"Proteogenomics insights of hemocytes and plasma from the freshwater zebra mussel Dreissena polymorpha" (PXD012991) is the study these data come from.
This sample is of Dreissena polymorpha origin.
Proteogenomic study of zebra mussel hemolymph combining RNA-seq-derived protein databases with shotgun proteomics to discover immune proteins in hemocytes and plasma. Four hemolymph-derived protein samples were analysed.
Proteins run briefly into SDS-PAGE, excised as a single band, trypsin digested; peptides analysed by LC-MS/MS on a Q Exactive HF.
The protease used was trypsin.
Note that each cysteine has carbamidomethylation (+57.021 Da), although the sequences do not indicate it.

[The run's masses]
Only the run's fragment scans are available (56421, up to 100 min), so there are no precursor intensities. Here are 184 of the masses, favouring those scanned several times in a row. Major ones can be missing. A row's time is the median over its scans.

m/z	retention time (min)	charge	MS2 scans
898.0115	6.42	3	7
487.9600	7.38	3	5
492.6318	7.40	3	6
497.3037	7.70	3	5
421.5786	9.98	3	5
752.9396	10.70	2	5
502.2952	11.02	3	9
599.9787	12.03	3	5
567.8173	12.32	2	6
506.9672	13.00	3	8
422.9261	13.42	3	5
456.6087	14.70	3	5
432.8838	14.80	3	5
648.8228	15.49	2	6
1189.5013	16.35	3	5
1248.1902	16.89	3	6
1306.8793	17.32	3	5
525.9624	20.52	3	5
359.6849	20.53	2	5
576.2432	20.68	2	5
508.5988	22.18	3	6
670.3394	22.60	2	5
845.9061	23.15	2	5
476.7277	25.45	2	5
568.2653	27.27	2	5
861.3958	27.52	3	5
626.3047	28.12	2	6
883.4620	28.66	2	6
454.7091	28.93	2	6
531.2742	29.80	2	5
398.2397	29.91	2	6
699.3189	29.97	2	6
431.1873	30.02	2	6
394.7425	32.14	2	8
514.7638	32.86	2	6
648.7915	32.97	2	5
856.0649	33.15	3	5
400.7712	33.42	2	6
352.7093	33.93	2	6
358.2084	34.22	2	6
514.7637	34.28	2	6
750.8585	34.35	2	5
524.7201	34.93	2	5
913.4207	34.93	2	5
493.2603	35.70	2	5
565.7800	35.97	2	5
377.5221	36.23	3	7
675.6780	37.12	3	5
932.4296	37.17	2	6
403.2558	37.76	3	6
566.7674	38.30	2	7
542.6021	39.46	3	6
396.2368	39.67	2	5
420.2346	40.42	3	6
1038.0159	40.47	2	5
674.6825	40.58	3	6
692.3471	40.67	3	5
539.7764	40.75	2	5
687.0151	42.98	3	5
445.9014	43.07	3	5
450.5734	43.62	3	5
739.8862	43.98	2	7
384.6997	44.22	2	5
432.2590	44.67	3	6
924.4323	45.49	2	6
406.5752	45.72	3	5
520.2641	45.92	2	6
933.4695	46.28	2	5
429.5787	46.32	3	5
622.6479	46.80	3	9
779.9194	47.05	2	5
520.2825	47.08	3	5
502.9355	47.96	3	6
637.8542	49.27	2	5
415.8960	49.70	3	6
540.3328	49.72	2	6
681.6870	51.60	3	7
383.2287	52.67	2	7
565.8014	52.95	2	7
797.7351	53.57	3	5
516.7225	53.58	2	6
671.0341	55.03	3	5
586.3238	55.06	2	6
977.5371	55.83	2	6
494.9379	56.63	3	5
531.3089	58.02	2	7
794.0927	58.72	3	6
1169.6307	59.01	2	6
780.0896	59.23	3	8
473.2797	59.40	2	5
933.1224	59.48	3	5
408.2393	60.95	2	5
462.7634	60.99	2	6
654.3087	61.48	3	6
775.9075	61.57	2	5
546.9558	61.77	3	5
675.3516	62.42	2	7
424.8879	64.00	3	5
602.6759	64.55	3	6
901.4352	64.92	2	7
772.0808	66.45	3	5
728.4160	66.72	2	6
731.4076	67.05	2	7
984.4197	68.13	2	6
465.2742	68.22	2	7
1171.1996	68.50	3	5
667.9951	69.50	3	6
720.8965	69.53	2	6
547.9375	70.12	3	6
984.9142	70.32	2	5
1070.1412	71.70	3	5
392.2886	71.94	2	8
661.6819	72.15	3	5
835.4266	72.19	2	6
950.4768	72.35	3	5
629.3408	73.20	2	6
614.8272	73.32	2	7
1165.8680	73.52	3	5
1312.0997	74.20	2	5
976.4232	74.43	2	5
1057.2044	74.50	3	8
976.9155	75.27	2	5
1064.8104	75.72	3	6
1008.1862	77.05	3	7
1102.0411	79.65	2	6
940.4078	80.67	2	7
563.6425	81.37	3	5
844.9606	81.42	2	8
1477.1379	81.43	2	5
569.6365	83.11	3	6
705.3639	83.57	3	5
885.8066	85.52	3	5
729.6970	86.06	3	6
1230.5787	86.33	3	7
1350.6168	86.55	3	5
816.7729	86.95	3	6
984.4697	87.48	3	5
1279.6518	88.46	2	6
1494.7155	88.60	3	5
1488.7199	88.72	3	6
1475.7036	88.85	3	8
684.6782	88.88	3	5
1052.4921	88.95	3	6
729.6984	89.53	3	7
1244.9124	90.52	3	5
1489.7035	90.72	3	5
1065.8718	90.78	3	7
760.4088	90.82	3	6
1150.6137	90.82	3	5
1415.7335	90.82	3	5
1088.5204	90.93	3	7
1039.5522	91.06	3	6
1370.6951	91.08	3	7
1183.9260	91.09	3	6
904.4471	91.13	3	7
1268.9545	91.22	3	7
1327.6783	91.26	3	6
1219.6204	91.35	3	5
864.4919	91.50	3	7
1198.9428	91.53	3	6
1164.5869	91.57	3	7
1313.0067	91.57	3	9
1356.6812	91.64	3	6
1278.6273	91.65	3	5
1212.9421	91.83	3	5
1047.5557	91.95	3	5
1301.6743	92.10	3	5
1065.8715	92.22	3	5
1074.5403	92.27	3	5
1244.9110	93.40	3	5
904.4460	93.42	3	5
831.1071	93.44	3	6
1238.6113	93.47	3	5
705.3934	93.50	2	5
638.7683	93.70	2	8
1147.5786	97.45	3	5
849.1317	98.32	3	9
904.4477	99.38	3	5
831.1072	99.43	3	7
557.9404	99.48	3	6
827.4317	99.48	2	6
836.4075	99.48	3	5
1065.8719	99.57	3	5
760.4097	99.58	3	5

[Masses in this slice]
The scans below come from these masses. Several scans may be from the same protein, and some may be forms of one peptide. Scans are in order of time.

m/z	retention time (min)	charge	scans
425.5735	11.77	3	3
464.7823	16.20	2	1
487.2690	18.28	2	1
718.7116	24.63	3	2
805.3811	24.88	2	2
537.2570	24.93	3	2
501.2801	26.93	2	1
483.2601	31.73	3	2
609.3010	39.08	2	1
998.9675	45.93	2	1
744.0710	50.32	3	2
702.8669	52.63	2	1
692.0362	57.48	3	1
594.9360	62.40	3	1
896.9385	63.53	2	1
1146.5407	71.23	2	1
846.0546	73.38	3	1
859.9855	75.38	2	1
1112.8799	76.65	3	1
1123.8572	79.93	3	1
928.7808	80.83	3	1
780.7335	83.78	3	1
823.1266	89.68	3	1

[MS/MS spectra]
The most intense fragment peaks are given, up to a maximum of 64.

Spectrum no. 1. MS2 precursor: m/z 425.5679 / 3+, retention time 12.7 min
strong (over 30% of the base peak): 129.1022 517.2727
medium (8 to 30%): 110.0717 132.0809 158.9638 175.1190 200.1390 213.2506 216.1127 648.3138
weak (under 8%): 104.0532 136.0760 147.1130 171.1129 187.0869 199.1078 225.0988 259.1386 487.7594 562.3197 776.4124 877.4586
Identified fragments:
- y1 +R, 175.1190
- y5, 517.2727
- y5^2, 259.1386
- y6 +M, 648.3138
- y7 +K, 776.4124
- y8 +T, 877.4586
- y9^2 +P, 487.7594
- b2 +AK, 200.1390
- imm M, 104.0532
Possible sequences:
#1 AKTPTKMPTGSR, probability 98%

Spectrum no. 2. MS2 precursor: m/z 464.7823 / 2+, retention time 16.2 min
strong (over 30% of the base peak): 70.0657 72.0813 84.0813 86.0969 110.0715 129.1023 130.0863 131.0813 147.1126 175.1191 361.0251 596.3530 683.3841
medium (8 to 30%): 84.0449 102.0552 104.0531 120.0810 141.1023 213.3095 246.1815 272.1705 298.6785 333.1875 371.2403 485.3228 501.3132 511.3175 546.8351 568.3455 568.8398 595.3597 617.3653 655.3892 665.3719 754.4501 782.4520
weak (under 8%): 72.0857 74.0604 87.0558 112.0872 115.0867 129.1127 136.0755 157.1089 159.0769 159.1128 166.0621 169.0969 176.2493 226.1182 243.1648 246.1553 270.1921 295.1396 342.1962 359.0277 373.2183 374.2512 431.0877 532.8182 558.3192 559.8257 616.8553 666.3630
Identified fragments:
- y1 +K, 147.1126
- y2 +V, 246.1815
- y5 +PQS, 558.3192
- b2 +RL, 270.1921
- b3 +T, 371.2403
- b5 +PQ, 596.3530
- b5^2, 298.6785
- b6 +S, 683.3841
- b6^2, 342.1962
- b7 +V, 782.4520
- y1-18, 129.1023
- y1-17, 130.0863
- y7-18, 754.4501
- b6-18, 665.3719
- b6-17, 666.3630
- b6-18^2, 333.1875
- a1, 129.1127
- a6, 655.3892
- PQ internal, 226.1182
- imm P, 70.0657
- imm V, 72.0813
- imm T, 74.0604
- imm Q-17, 84.0449
- imm K-17, 84.0813
- imm L/I, 86.0969
- imm R-17, 112.0872
Possible sequences:
#1 RLTPQSVK, probability 99%

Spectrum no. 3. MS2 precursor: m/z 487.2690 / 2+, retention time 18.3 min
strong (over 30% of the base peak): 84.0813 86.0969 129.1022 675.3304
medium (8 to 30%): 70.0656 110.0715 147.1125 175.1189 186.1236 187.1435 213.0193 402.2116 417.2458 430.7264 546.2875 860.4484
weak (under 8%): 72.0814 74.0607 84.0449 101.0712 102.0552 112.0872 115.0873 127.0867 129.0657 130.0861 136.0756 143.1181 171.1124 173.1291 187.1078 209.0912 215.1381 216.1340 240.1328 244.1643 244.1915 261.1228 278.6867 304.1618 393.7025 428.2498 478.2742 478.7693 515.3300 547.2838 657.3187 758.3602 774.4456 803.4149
Identified fragments:
- y1 +R, 175.1189
- y2 +E, 304.1618
- y3 +I, 417.2458
- y4 +E, 546.2875
- y5 +E, 675.3304
- y6^2 +K, 402.2116
- y7 +G, 860.4484
- y7^2, 430.7264
- b2 +LG, 171.1124
- b4 +KE, 428.2498
- y5-18, 657.3187
- y6-17^2, 393.7025
- a2, 143.1181
- GK internal, 186.1236
- imm E-18, 84.0449
- imm K-17, 84.0813
- imm L/I, 86.0969
- imm E, 102.0552
- imm R-17, 112.0872
Possible sequences:
#1 LGKEEIER, probability 99%

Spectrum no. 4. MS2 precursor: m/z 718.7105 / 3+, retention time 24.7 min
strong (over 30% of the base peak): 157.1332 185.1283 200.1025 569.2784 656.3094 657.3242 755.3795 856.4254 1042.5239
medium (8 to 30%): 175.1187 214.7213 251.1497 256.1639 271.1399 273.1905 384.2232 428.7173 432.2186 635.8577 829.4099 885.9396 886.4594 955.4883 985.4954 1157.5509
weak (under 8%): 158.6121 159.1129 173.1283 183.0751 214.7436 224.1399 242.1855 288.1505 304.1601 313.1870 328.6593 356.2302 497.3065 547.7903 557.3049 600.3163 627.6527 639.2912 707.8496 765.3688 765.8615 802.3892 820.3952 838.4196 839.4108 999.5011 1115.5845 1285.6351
Identified fragments:
- y1 +R, 175.1187
- y2 +E, 304.1601
- y3 +Q, 432.2186
- y4 +H, 569.2784
- y5 +S, 656.3094
- y5^2, 328.6593
- y6 +V, 755.3795
- y7 +T, 856.4254
- y7^2, 428.7173
- y8 +V, 955.4883
- y9 +S, 1042.5239
- y10 +D, 1157.5509
- y11 +K, 1285.6351
- y12^2 +E, 707.8496
- y13^2 +D, 765.3688
- y14^2 +K, 829.4099
- y17^2 +AQI, 985.4954
- b2 +LA, 185.1283
- b3 +A, 256.1639
- b4 +Q, 384.2232
- b5 +I, 497.3065
- b11^2, 600.3163
- y7-18, 838.4196
- y14-18^2, 820.3952
- b10-18^2, 547.7903
- a2, 157.1332
- a4, 356.2302
- AQ internal, 200.1025
- IK internal, 242.1855
- AAQ internal, 271.1399
- AQI internal, 313.1870
Possible sequences:
#1 LAAQIKDEKDSVTVSHQER, probability 99%

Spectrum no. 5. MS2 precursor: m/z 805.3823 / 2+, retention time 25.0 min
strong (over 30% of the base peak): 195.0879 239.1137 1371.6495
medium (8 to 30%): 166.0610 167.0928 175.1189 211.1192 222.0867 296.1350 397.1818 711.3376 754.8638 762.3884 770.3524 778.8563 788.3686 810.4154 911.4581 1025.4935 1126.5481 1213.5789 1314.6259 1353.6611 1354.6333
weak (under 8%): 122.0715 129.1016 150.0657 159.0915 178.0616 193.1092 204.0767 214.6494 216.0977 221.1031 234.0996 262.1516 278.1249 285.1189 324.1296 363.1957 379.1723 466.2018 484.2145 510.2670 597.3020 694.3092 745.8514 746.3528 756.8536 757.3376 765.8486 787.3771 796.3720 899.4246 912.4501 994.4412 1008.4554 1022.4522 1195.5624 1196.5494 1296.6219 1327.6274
Identified fragments:
- y1 +R, 175.1189
- y2 +S, 262.1516
- y3 +T, 363.1957
- y4 +F, 510.2670
- y5 +S, 597.3020
- y6 +N, 711.3376
- y7 +V, 810.4154
- y8 +T, 911.4581
- y9 +N, 1025.4935
- y10 +T, 1126.5481
- y11 +S, 1213.5789
- y12 +T, 1314.6259
- y13 +G, 1371.6495
- y14^2 +H, 754.8638
- b2 +TH, 239.1137
- b3 +G, 296.1350
- b4 +T, 397.1818
- b5 +S, 484.2145
- b9, 899.4246
- y6-17, 694.3092
- y11-18, 1195.5624
- y11-17, 1196.5494
- y12-18, 1296.6219
- y13-17, 1354.6333
- y14-18^2, 745.8514
- b2-18, 221.1031
- b3-18, 278.1249
- b4-18, 379.1723
- b5-18, 466.2018
- a2, 211.1192
- p-18^2, 796.3720
- HG-28 internal, 167.0928
- HG internal, 195.0879
- TN internal, 216.0977
Possible sequences:
#1 THGTSTNTVNSFTSR, probability 99%

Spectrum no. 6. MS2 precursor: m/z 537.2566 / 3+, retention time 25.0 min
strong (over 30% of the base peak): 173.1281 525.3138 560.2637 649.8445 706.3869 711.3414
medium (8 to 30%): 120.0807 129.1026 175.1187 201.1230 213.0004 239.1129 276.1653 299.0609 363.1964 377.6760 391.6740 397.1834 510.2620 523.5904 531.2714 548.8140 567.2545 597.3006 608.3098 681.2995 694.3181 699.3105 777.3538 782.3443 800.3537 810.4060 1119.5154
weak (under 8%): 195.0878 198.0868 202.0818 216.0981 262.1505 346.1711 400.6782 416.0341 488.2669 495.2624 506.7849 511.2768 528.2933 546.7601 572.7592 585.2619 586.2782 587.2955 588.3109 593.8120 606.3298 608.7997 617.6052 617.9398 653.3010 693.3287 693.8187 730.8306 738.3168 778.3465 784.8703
Same neutral mass as scan 5, at another charge and at about the same time. Recurring here: scan 5's b4, y1, y2, y3, y4, y5, y6 and y7.
Identified fragments:
- y1 +R, 175.1187
- y2 +S, 262.1505
- y3 +T, 363.1964
- y4 +F, 510.2620
- y5 +S, 597.3006
- y6 +N, 711.3414
- y7 +V, 810.4060
- b2 +TH, 239.1129
- b4 +GT, 397.1834
- b6 +ST, 585.2619
- b7 +N, 699.3105
- b8 +T, 800.3537
- b8^2, 400.6782
- y3-17, 346.1711
- y6-18, 693.3287
- y6-17, 694.3181
- b6-18, 567.2545
- b7-18, 681.2995
- b8-18, 782.3443
- b8-18^2, 391.6740
- imm F, 120.0807
Possible sequences:
#1 THGTSTNTVNSFTSR, probability 99%

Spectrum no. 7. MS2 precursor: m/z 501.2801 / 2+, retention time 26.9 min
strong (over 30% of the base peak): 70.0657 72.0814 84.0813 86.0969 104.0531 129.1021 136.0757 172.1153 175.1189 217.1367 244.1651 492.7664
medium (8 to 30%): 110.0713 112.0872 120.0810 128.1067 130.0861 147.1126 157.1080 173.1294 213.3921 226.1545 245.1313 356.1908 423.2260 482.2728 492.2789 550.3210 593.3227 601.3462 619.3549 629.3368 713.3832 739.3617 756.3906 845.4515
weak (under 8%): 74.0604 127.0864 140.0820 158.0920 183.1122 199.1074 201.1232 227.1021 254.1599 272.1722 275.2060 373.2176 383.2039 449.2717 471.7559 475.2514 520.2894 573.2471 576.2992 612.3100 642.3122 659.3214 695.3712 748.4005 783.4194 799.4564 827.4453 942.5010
Identified fragments:
- y1 +R, 175.1189
- y3 +PT, 373.2176
- y4 +F, 520.2894
- y5 +V, 619.3549
- y6 +E, 748.4005
- y7 +P, 845.4515
- y7^2, 423.2260
- b2 +RP, 254.1599
- b3 +E, 383.2039
- b4 +V, 482.2728
- b5 +F, 629.3368
- b7 +PT, 827.4453
- y1-18, 157.1080
- y1-17, 158.0920
- y3-17, 356.1908
- y5-18, 601.3462
- b5-17, 612.3100
- p-18^2, 492.2789
- p-17^2, 492.7664
- imm P, 70.0657
- imm V, 72.0814
- imm T, 74.0604
- imm R-17, 112.0872
- imm F, 120.0810
Possible sequences:
#1 RPEVFPTR, probability 99%

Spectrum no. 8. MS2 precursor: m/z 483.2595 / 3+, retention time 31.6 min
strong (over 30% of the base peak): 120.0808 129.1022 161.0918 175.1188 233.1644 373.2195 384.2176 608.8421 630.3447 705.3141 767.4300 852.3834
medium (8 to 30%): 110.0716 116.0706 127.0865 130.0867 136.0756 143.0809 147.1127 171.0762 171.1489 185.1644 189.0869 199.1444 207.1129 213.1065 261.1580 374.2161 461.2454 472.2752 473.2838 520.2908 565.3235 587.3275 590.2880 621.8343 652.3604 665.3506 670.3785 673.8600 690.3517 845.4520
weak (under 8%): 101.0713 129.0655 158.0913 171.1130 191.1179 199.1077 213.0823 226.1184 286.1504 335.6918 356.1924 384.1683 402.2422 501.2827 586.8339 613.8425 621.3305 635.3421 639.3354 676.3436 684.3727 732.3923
Relative to scan 7, the neutral mass is about 446.21 Da heavier. Shared peaks include that scan's y1, y3, y4 and y7.
Identified fragments:
- y1 +R, 175.1188
- y3 +PT, 373.2195
- y4 +F, 520.2908
- y7 +PEV, 845.4520
- y8^2 +R, 501.2827
- y9^2 +K[+43.0058], 586.8339
- y10^2 +S, 630.3447
- y11^2 +S, 673.8600
- b2 +TS, 189.0869
- y1-17, 158.0913
- y3-17, 356.1924
- y10-18^2, 621.3305
- y10-17^2, 621.8343
- y11-17^2, 665.3506
- b2-18, 171.0762
- a2, 161.0918
- imm F, 120.0808
Possible sequences:
#1 TSSK[+43.0058]RPEVFPTR, probability 90%

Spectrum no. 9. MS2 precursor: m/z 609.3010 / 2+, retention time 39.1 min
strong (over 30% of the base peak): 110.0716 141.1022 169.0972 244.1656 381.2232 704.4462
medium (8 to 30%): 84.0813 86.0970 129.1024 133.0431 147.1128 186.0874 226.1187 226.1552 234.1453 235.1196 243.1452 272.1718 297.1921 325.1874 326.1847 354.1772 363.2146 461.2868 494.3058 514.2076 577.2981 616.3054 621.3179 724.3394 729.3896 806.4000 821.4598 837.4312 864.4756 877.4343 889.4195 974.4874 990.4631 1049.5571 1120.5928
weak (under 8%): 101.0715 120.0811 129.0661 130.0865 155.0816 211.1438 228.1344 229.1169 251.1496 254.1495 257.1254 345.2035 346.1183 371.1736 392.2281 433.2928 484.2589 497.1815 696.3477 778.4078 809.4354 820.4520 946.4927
Identified fragments:
- y2 +PR, 272.1718
- y5 +NTE, 616.3054
- y6 +L, 729.3896
- y7 +C, 889.4195
- y8 +T, 990.4631
- b3 +GGL, 228.1344
- imm L/I, 86.0970
- imm C(cam), 133.0431
Possible sequences:
#1 GGLTCLNTEPR, probability 90%

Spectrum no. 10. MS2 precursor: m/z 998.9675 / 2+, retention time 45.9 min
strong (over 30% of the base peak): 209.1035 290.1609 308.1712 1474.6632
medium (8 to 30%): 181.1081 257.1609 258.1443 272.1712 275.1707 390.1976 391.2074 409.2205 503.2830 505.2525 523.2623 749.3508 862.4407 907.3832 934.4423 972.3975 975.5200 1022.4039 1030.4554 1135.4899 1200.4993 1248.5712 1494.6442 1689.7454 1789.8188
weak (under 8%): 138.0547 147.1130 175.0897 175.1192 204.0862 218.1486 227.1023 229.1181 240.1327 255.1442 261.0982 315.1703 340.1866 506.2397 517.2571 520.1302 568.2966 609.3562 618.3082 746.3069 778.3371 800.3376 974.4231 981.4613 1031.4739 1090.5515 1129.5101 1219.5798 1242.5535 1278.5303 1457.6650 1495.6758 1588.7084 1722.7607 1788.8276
Identified fragments:
- y1 +K, 147.1130
- y2 +Q, 275.1707
- y3 +D, 390.1976
- y4 +I, 503.2830
- y5 +D, 618.3082
- y6 +C, 778.3371
- y7 +E, 907.3832
- y8 +D, 1022.4039
- y9 +L, 1135.4899
- y10 +L, 1248.5712
- y12 +PE, 1474.6632
- y13 +N, 1588.7084
- y14 +T, 1689.7454
- y15 +V, 1788.8276
- b2 +HA, 209.1035
- b3 +V, 308.1712
- b4 +T, 409.2205
- b5 +N, 523.2623
- b7 +PE, 749.3508
- b8 +L, 862.4407
- b9 +L, 975.5200
- b10 +D, 1090.5515
- b11 +E, 1219.5798
- b13 +CD, 1494.6442
- b15 +ID, 1722.7607
- y2-18, 257.1609
- y2-17, 258.1443
- y12-17, 1457.6650
- b3-18, 290.1609
- b4-18, 391.2074
- b5-18, 505.2525
- b5-17, 506.2397
- a2, 181.1081
- PE internal, 227.1023
- LD internal, 229.1181
- PEL internal, 340.1866
- DECD internal, 520.1302
- PELLD internal, 568.2966
Possible sequences:
#1 HAVTNPELLDECDIDQK, probability 99%

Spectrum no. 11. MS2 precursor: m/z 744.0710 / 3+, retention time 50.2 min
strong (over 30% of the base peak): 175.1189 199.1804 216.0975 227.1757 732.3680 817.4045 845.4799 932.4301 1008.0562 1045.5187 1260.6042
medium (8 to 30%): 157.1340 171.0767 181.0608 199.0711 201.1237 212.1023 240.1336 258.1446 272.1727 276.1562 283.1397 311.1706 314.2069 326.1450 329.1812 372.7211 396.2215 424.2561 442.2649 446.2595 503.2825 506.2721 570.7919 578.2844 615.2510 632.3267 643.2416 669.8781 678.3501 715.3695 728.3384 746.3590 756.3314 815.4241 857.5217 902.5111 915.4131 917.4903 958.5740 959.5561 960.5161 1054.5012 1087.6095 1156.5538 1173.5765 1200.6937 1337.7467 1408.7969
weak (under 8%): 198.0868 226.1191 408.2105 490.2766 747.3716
Identified fragments:
- y1 +R, 175.1189
- y7^2, 372.7211
- y8 +I, 857.5217
- y9 +T, 958.5740
- y10 +E, 1087.6095
- y11 +L, 1200.6937
- y12 +H, 1337.7467
- y13 +A, 1408.7969
- y16^2 +PAL, 845.4799
- y17^2 +N, 902.5111
- y19^2 +PN, 1008.0562
- b2 +TN, 216.0975
- b2-18, 198.0868
- b2-17, 199.0711
- NPA internal, 283.1397
- NPN internal, 326.1450
- NPAL internal, 396.2215
- PALAH internal, 490.2766
Possible sequences:
#1 TNPNNPALAHLETIPTSVGKR, probability 99%

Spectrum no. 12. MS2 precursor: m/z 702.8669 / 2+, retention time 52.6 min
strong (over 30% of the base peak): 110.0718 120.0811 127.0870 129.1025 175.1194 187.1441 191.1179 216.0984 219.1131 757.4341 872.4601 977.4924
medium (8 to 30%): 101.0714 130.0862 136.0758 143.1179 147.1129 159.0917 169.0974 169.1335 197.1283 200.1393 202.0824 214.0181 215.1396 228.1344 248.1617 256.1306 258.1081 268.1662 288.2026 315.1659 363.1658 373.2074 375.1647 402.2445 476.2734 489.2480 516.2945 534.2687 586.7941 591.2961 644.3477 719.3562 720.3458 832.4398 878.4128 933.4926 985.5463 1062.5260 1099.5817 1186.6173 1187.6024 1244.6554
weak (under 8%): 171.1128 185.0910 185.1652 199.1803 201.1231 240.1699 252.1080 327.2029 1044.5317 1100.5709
Identified fragments:
- y1 +R, 175.1194
- y2 +I, 288.2026
- y3 +N, 402.2445
- y4 +N, 516.2945
- y5 +Q, 644.3477
- y6 +L, 757.4341
- y7 +D, 872.4601
- y8 +I, 985.5463
- y9 +N, 1099.5817
- y10 +S, 1186.6173
- b2 +FA, 219.1131
- a2, 191.1179
- SNI internal, 315.1659
- imm Q, 101.0714
- imm F, 120.0811
Possible sequences:
#1 FASNIDLQNNIR, probability 99%

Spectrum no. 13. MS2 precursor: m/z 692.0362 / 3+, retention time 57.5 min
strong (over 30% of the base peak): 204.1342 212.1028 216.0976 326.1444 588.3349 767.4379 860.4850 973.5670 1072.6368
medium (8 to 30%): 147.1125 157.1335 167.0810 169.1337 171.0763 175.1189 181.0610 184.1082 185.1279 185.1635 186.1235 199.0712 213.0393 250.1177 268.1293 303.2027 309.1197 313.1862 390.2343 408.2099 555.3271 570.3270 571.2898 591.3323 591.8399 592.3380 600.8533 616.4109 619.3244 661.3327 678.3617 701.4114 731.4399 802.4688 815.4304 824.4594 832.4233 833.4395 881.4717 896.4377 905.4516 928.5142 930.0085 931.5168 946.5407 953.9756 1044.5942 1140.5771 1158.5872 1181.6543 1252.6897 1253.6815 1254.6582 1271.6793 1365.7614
Against scan 11, this peptide measures about 156.10 Da lighter. Shared peaks include scan 11's b2. Moved by the same mass: scan 11's y8 to 701.4114 (y7 here), y9 to 802.4688 (y8 here), y10 to 931.5168 (y9 here), y11 to 1044.5942 (y10 here), y12 to 1181.6543 (y11 here).
Identified fragments:
- y1 +K, 147.1125
- y2 +G, 204.1342
- y3 +V, 303.2027
- y4 +S, 390.2343
- y6 +PT, 588.3349
- y7 +I, 701.4114
- y8 +T, 802.4688
- y9 +E, 931.5168
- y10 +L, 1044.5942
- y11 +H, 1181.6543
- y11^2, 591.3323
- y12 +A, 1252.6897
- y13 +L, 1365.7614
- y15^2 +PA, 767.4379
- y16^2 +N, 824.4594
- y17^2 +N, 881.4717
- y18^2 +P, 930.0085
- b2 +TN, 216.0976
- y2-18, 186.1235
- y6-18, 570.3270
- b2-17, 199.0712
- AL-28 internal, 157.1335
- NP-28 internal, 184.1082
- AL internal, 185.1279
- NP internal, 212.1028
- NPN internal, 326.1444
Possible sequences:
#1 TNPNNPALAHLETIPTSVGK, probability 99%

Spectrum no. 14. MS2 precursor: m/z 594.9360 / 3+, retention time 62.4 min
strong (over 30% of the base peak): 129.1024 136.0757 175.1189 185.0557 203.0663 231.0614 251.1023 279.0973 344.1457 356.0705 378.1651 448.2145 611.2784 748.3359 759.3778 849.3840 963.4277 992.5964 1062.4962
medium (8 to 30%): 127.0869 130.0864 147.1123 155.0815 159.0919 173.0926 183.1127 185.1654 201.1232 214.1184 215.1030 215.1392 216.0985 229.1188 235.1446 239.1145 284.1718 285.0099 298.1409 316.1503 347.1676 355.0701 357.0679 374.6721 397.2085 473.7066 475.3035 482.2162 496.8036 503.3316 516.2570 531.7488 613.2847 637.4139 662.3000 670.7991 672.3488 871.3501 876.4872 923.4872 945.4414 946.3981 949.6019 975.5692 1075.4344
Identified fragments:
- y1 +R, 175.1189
- y3 +GD, 347.1676
- y4 +T, 448.2145
- y5 +Y, 611.2784
- y6 +H, 748.3359
- y6^2, 374.6721
- y7 +T, 849.3840
- y8 +N, 963.4277
- y8^2, 482.2162
- y9 +V, 1062.4962
- y9^2, 531.7488
- y10^2 +Y, 613.2847
- y11^2 +D, 670.7991
- b2 +DD, 231.0614
- b3 +L, 344.1457
- y4-17^2, 216.0985
- y8-17, 946.3981
- y8-17^2, 473.7066
- a2, 203.0663
- a3, 316.1503
- DL-28 internal, 201.1232
- VN internal, 214.1184
- VD internal, 215.1030
- DL internal, 229.1188
- TH internal, 239.1145
- DY-28 internal, 251.1023
- DY internal, 279.0973
- VDY internal, 378.1651
- imm Y, 136.0757
Possible sequences:
#1 DDLVDYVNTHYTGDR, probability 99%

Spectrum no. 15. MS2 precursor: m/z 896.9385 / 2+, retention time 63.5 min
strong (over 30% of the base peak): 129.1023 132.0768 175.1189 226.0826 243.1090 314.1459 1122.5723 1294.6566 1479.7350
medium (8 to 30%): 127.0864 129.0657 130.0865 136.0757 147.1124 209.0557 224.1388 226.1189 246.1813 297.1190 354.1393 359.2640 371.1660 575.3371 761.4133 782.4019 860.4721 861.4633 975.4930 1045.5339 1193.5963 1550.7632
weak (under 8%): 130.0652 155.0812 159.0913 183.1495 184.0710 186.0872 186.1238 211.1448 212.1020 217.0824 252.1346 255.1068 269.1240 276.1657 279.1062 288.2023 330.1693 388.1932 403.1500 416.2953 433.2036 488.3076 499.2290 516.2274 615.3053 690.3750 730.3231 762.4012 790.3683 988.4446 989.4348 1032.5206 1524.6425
Identified fragments:
- y1 +K, 147.1124
- y2 +V, 246.1813
- y3 +L, 359.2640
- y4 +E, 488.3076
- y5 +S, 575.3371
- y6 +D, 690.3750
- y7 +A, 761.4133
- y8 +V, 860.4721
- y9 +D, 975.4930
- y10 +F, 1122.5723
- y11 +A, 1193.5963
- y12 +T, 1294.6566
- y14 +GQ, 1479.7350
- y15 +A, 1550.7632
- b2 +NQ, 243.1090
- b3 +A, 314.1459
- b4 +G, 371.1660
- b5 +Q, 499.2290
- y1-18, 129.1023
- y1-17, 130.0865
- b2-17, 226.0826
- b3-17, 297.1190
- b4-17, 354.1393
- AG internal, 129.0657
- GQ internal, 186.0872
- SE internal, 217.0824
Possible sequences:
#1 NQAGQTAFDVADSELVK, probability 99%

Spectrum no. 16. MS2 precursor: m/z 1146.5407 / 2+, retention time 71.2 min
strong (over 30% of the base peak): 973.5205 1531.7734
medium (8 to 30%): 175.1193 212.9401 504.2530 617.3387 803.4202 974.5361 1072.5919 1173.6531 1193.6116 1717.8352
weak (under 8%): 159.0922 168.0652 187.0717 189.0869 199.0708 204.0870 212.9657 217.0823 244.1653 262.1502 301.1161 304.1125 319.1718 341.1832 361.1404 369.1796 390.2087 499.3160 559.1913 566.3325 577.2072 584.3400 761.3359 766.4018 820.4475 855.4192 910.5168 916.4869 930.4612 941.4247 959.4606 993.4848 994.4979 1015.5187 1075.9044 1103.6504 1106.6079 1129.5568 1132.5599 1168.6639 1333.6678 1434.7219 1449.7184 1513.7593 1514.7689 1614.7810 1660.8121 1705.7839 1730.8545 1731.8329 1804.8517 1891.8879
Identified fragments:
- y1 +R, 175.1193
- y2 +S, 262.1502
- y3 +G, 319.1718
- y4 +A, 390.2087
- y5 +N, 504.2530
- y6 +I, 617.3387
- y7 +W, 803.4202
- y8 +L, 916.4869
- y9 +G, 973.5205
- y10 +V, 1072.5919
- y11 +T, 1173.6531
- y12 +C, 1333.6678
- y13 +T, 1434.7219
- y14 +P, 1531.7734
- y14^2, 766.4018
- y15 +E, 1660.8121
- y16 +G, 1717.8352
- y17 +S, 1804.8517
- y18 +S, 1891.8879
- b8, 761.3359
- y14-18, 1513.7593
- y14-17, 1514.7689
- b10-18, 941.4247
- a3, 244.1653
- GE internal, 187.0717
- SE-28 internal, 189.0869
- SE-18 internal, 199.0708
- SE internal, 217.0823
- SES internal, 304.1125
- imm W, 159.0922
Possible sequences:
#1 IASESSGEPTCTVGLWINAGSR, probability 90%

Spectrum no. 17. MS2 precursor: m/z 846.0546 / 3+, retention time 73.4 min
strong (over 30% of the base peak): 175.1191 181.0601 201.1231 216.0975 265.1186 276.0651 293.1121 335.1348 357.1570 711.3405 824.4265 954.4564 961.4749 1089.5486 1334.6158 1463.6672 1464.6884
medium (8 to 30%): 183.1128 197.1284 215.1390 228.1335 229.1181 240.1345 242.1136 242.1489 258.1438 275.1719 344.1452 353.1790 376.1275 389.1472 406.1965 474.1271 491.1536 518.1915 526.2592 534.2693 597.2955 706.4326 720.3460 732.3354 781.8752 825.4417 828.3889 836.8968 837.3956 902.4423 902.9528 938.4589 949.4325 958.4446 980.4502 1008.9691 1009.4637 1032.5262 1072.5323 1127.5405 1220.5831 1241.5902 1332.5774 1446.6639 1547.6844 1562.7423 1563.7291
Identified fragments:
- y1 +R, 175.1191
- y4 +YTS, 526.2592
- y5 +A, 597.2955
- y6 +N, 711.3405
- y7 +L, 824.4265
- y8 +H, 961.4749
- y9 +A, 1032.5262
- y10 +G, 1089.5486
- y11 +M, 1220.5831
- y12 +N, 1334.6158
- y13 +E, 1463.6672
- y13^2, 732.3354
- y14 +V, 1562.7423
- y14^2, 781.8752
- y16^2 +LQ, 902.4423
- b2 +SQ, 216.0975
- b3 +C, 376.1275
- b4 +D, 491.1536
- y10-17, 1072.5323
- y13-17, 1446.6639
- y15-18^2, 836.8968
- y15-17^2, 837.3956
- y17-17^2, 958.4446
- b4-17, 474.1271
- DI-28 internal, 201.1231
- QV internal, 228.1335
- DI internal, 229.1181
- LQ internal, 242.1489
- YT internal, 265.1186
- CD internal, 276.0651
- CDI internal, 389.1472
- CDIE internal, 518.1915
Possible sequences:
#1 SQCDIELQVENMGAHLNAYTSR, probability 99%

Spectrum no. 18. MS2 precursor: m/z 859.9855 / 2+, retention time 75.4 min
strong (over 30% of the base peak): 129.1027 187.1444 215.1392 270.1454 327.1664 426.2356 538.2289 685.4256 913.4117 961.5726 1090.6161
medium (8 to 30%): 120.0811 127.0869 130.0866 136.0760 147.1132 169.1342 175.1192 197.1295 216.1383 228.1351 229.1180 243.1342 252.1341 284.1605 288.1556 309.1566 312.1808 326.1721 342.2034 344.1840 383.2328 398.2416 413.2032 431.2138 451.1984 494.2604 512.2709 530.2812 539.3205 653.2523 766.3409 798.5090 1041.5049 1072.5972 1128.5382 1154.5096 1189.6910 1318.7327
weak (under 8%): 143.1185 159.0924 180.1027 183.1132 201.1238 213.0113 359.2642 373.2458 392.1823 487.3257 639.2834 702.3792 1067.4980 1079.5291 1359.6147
Identified fragments:
- y1 +K, 147.1132
- y3 +VI, 359.2642
- y4 +Q, 487.3257
- y6 +PT, 685.4256
- y7 +L, 798.5090
- y8 +Y, 961.5726
- y9 +E, 1090.6161
- y10 +V, 1189.6910
- y11 +E, 1318.7327
- b3 +VST, 288.1556
- b5 +LE, 530.2812
- y1-18, 129.1027
- y1-17, 130.0866
- y9-18, 1072.5972
- b3-18, 270.1454
- b4-18, 383.2328
- b5-18, 512.2709
- PTQ-18 internal, 309.1566
- TLE-18 internal, 326.1721
- PTQ internal, 327.1664
- LEV internal, 342.2034
- TLE internal, 344.1840
- VEY internal, 392.1823
- PTQV internal, 426.2356
- STLE internal, 431.2138
- PTQVI internal, 539.3205
- imm Y, 136.0760
Possible sequences:
#1 VSTLEVEYLPTQVIK, probability 98%

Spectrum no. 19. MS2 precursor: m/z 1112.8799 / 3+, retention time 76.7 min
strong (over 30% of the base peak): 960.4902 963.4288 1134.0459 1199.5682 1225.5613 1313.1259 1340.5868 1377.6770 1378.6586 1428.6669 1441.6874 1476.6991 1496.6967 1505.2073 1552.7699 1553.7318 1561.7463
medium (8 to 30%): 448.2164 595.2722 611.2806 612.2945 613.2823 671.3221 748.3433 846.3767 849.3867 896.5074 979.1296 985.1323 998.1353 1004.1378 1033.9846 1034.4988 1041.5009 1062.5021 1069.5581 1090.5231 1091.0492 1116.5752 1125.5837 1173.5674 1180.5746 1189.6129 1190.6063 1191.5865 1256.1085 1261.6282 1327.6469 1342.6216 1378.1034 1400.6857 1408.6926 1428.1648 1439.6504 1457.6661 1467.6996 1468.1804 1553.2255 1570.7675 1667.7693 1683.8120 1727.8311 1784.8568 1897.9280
Against scan 14, this peptide measures about 1553.83 Da heavier. The peaks in common include scan 14's y4, y5, y6, y7, y8, y9 and y10^2.
Identified fragments:
- y4, 448.2164
- y5 +Y, 611.2806
- y6 +H, 748.3433
- y7 +T, 849.3867
- y8 +N, 963.4288
- y9 +V, 1062.5021
- y10 +Y, 1225.5613
- y10^2, 613.2823
- y11 +D, 1340.5868
- y12 +V, 1439.6504
- y14 +DL, 1667.7693
- y17^2 +QRD, 1033.9846
- y18^2 +I, 1090.5231
- y19^2 +S, 1134.0459
- y20^2 +M, 1199.5682
- y21^2 +I, 1256.1085
- y22^2 +N, 1313.1259
- y24^2 +TE, 1428.1648
- y25^2 +P, 1476.6991
- y26^2 +G, 1505.2073
- y27^2 +L, 1561.7463
- y27^3, 1041.5009
- y25-18^2, 1467.6996
- y25-17^2, 1468.1804
- y26-17^2, 1496.6967
- y27-17^2, 1553.2255
- y24^2 iso1, 1428.6669
- y27-17^2 iso1, 1553.7318
Possible sequences:
#1 TILGPTENIMSIQRDDLVDYVNTHYTGDR, probability 99%

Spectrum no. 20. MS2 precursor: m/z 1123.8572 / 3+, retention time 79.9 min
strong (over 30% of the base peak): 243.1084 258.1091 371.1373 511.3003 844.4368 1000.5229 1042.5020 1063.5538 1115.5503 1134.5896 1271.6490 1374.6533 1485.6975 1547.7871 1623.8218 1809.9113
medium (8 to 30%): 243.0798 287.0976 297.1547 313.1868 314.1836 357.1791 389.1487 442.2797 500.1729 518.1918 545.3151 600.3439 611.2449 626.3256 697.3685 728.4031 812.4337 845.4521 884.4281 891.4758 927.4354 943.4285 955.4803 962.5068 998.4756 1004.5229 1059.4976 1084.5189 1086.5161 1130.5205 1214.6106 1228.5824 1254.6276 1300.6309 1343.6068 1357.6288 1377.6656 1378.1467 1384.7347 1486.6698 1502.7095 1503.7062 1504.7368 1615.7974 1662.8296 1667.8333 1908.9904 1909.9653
Identified fragments:
- y4, 442.2797
- y6 +GT, 600.3439
- y7 +Q, 728.4031
- y8 +Y, 891.4758
- y9 +A, 962.5068
- y10 +T, 1063.5538
- y11 +A, 1134.5896
- y12 +H, 1271.6490
- y13 +L, 1384.7347
- y14 +Y, 1547.7871
- y15 +D, 1662.8296
- y16 +F, 1809.9113
- y17 +V, 1908.9904
- y18^2 +V, 1004.5229
- b3 +EMQ, 389.1487
- b4 +E, 518.1918
- y12-17, 1254.6276
- b2-18, 243.0798
- b3-18, 371.1373
- b4-18, 500.1729
- QEV internal, 357.1791
Possible sequences:
#1 EMQEVDMNQQEVVFDYLHATAYQGTPLGR, probability 99%

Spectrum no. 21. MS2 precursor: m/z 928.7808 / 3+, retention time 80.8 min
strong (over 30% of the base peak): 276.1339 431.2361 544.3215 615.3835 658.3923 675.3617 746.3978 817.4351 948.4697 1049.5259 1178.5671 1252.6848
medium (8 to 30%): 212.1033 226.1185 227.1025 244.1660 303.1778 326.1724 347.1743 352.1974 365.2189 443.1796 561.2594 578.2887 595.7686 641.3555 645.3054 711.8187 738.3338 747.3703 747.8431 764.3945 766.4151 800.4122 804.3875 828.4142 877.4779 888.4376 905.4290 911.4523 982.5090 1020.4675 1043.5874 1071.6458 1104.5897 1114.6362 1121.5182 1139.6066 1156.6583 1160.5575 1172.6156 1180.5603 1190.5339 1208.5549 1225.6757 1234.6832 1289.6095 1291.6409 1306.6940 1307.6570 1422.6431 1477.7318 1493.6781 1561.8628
Identified fragments:
- y2 +QR, 303.1778
- y3 +Q, 431.2361
- y4 +I, 544.3215
- y5 +M, 675.3617
- y6 +A, 746.3978
- y7 +A, 817.4351
- y8 +M, 948.4697
- y9 +T, 1049.5259
- y10 +E, 1178.5671
- y11 +L, 1291.6409
- y13 +DA, 1477.7318
- b3 +TIH, 352.1974
- b5 +PE, 578.2887
- b7 +PE, 804.3875
- b8 +T, 905.4290
- b9 +D, 1020.4675
- b10 +T, 1121.5182
- b10^2, 561.2594
- b11 +S, 1208.5549
- b13 +VD, 1422.6431
- b13^2, 711.8187
- b14 +A, 1493.6781
- y7-17, 800.4122
- y10-18, 1160.5575
- b11-18, 1190.5339
- b11-18^2, 595.7686
- b12-18, 1289.6095
- b12-18^2, 645.3054
- b14-18^2, 738.3338
- PE internal, 227.1025
- PETD internal, 443.1796
Possible sequences:
#1 TIHPEPETDTSVDALETMAAMIQQR, probability 99%
Likely also present: VDYITVHTPLIPQTTNLINDAVFAK [z=3] - y3 365.2189, y7 764.3945, y8 877.4779, b10 1139.6066, y12 1306.6940

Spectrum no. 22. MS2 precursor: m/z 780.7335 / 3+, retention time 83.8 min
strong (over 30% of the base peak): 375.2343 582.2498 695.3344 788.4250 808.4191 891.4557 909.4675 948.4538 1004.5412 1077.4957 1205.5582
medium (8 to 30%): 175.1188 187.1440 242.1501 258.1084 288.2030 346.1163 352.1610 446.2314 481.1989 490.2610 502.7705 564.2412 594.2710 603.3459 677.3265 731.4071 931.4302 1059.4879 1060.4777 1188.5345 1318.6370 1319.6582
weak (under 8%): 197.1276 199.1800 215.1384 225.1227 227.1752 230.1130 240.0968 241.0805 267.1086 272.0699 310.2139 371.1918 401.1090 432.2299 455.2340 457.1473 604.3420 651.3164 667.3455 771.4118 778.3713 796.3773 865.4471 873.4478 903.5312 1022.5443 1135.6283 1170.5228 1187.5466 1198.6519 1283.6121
Identified fragments:
- y1 +R, 175.1188
- y2 +I, 288.2030
- y3 +S, 375.2343
- y4 +D, 490.2610
- y5 +L, 603.3459
- y6 +Q, 731.4071
- y7 +G, 788.4250
- y8 +C, 948.4538
- y9 +E, 1077.4957
- y10 +Q, 1205.5582
- y11 +L, 1318.6370
- b3 +DVH, 352.1610
- b4 +E, 481.1989
- b5 +T, 582.2498
- b6 +L, 695.3344
- b7 +L, 808.4191
- b8 +T, 909.4675
- b8^2, 455.2340
- b9 +I, 1022.5443
- b10 +L, 1135.6283
- y8-17, 931.4302
- y9-18, 1059.4879
- y9-17, 1060.4777
- y10-18, 1187.5466
- y10-17, 1188.5345
- y10-18^2, 594.2710
- y11-17^2, 651.3164
- b5-18, 564.2412
- b6-18, 677.3265
- b8-18, 891.4557
- b8-18^2, 446.2314
- b9-18, 1004.5412
- b9-18^2, 502.7705
- TL-28 internal, 187.1440
- TL-18 internal, 197.1276
- LL-28 internal, 199.1800
- TL internal, 215.1384
- LL internal, 227.1752
- QE-28 internal, 230.1130
- QE-18 internal, 240.0968
- LQ internal, 242.1501
- QE internal, 258.1084
- HE internal, 267.1086
- CGQ internal, 346.1163
- LQE internal, 371.1918
Possible sequences:
#1 DVHETLLTILQECGQLDSIR, probability 99%

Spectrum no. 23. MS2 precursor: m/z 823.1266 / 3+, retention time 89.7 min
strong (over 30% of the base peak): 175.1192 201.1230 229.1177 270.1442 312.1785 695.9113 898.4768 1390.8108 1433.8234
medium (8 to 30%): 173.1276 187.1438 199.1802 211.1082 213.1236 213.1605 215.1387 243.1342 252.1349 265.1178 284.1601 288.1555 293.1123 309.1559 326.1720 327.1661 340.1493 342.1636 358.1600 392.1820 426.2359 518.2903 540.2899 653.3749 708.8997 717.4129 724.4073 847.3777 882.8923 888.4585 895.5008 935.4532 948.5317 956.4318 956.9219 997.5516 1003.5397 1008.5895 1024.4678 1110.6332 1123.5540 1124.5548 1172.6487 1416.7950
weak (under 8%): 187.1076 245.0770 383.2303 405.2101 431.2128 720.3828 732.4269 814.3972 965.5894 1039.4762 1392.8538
Identified fragments:
- y1 +R, 175.1192
- y2 +H, 312.1785
- y4 +LD, 540.2899
- y5 +I, 653.3749
- y6 +A, 724.4073
- y8 +IK[+43.0058], 1008.5895
- y12, 1433.8234
- y12^2, 717.4129
- b2 +VS, 187.1076
- b3 +T, 288.1555
- y12-17, 1416.7950
- y12-17^2, 708.8997
- b3-18, 270.1442
- b4-18, 383.2303
- PTQ-18 internal, 309.1559
- PTQ internal, 327.1661
- EVE-18 internal, 340.1493
- EVE internal, 358.1600
- VEY internal, 392.1820
- PTQV internal, 426.2359
- STLE internal, 431.2128
Possible sequences:
#1 VSTLEVEYLPTQVIK[+43.0058]AILDHR, probability 80%

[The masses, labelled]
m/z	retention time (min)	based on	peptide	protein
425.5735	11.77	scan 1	AKTPTKMPTGSR	Delta(14)-sterol reductase (A0A9D4QYK9)
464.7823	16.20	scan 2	RLTPQSVK	Eukaryotic translation initiation factor 2 subunit 1 (A0A9D4R116)
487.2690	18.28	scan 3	LGKEEIER	Mitochondrial-processing peptidase subunit beta (A0A9D4JT09)
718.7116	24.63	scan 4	LAAQIKDEKDSVTVSHQER	Delta(14)-sterol reductase (A0A9D4QYK9)
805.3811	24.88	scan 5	THGTSTNTVNSFTSR	Mitochondrial-processing peptidase subunit beta (A0A9D4JT09)
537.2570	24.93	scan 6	THGTSTNTVNSFTSR	Mitochondrial-processing peptidase subunit beta (A0A9D4JT09)
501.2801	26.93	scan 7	RPEVFPTR	Mitochondrial-processing peptidase subunit beta (A0A9D4JT09)
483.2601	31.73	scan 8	TSSK[+43.0058]RPEVFPTR	Mitochondrial-processing peptidase subunit beta (A0A9D4JT09)
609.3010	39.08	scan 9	GGLTCLNTEPR	NADH dehydrogenase [ubiquinone] flavoprotein 2, mitochondrial (A0A9D4E4V0)
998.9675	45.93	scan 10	HAVTNPELLDECDIDQK	Eukaryotic translation initiation factor 2 subunit 1 (A0A9D4R116)
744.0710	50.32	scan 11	TNPNNPALAHLETIPTSVGKR	Delta(14)-sterol reductase (A0A9D4QYK9)
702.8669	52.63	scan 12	FASNIDLQNNIR	Uncharacterized protein (A0A9D4K9F4)
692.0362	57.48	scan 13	TNPNNPALAHLETIPTSVGK	Delta(14)-sterol reductase (A0A9D4QYK9)
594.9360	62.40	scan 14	DDLVDYVNTHYTGDR	Mitochondrial-processing peptidase subunit beta (A0A9D4JT09)
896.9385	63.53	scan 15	NQAGQTAFDVADSELVK	Protein phosphatase 1 regulatory subunit 12B (A0A9D4DCT4)
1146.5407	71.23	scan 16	IASESSGEPTCTVGLWINAGSR	Mitochondrial-processing peptidase subunit beta (A0A9D4JT09)
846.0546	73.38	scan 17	SQCDIELQVENMGAHLNAYTSR	Mitochondrial-processing peptidase subunit beta (A0A9D4JT09)
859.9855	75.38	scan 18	VSTLEVEYLPTQVIK	Uncharacterized protein (A0A9D4HGB3)
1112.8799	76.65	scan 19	TILGPTENIMSIQRDDLVDYVNTHYTGDR	Mitochondrial-processing peptidase subunit beta (A0A9D4JT09)
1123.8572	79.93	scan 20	EMQEVDMNQQEVVFDYLHATAYQGTPLGR	Mitochondrial-processing peptidase subunit beta (A0A9D4JT09)
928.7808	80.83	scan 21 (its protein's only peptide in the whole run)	TIHPEPETDTSVDALETMAAMIQQR	Uncharacterized protein (A0A9D4DKM4) (rests on one peptide)
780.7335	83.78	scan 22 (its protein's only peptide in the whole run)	DVHETLLTILQECGQLDSIR	NADPH--cytochrome P450 reductase (A0A9D4MY10) (rests on one peptide)
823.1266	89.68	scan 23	VSTLEVEYLPTQVIK[+43.0058]AILDHR (uncertain)	Uncharacterized protein (A0A9D4HGB3), if the peptide is right

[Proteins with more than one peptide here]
- Scans 1, 4, 11 and 13: 4 peptides of Delta(14)-sterol reductase (DPMN_089177, A0A9D4QYK9). These scans cover residues 32-43, 77-95 and 424-444 of its 526 residues.
- Scans 2 and 10: 2 peptides of Eukaryotic translation initiation factor 2 subunit 1 (DPMN_091790, A0A9D4R116). These scans cover residues 73-89 and 101-108 of its 248 residues.
- Scans 3, 5, 6, 7, 8, 14, 16, 17, 19 and 20: 9 peptides of Mitochondrial-processing peptidase subunit beta (DPMN_120797, A0A9D4JT09). These scans cover residues 60-81, 106-127, 157-164, 172-229, 257-268 and 316-330 of its 352 residues.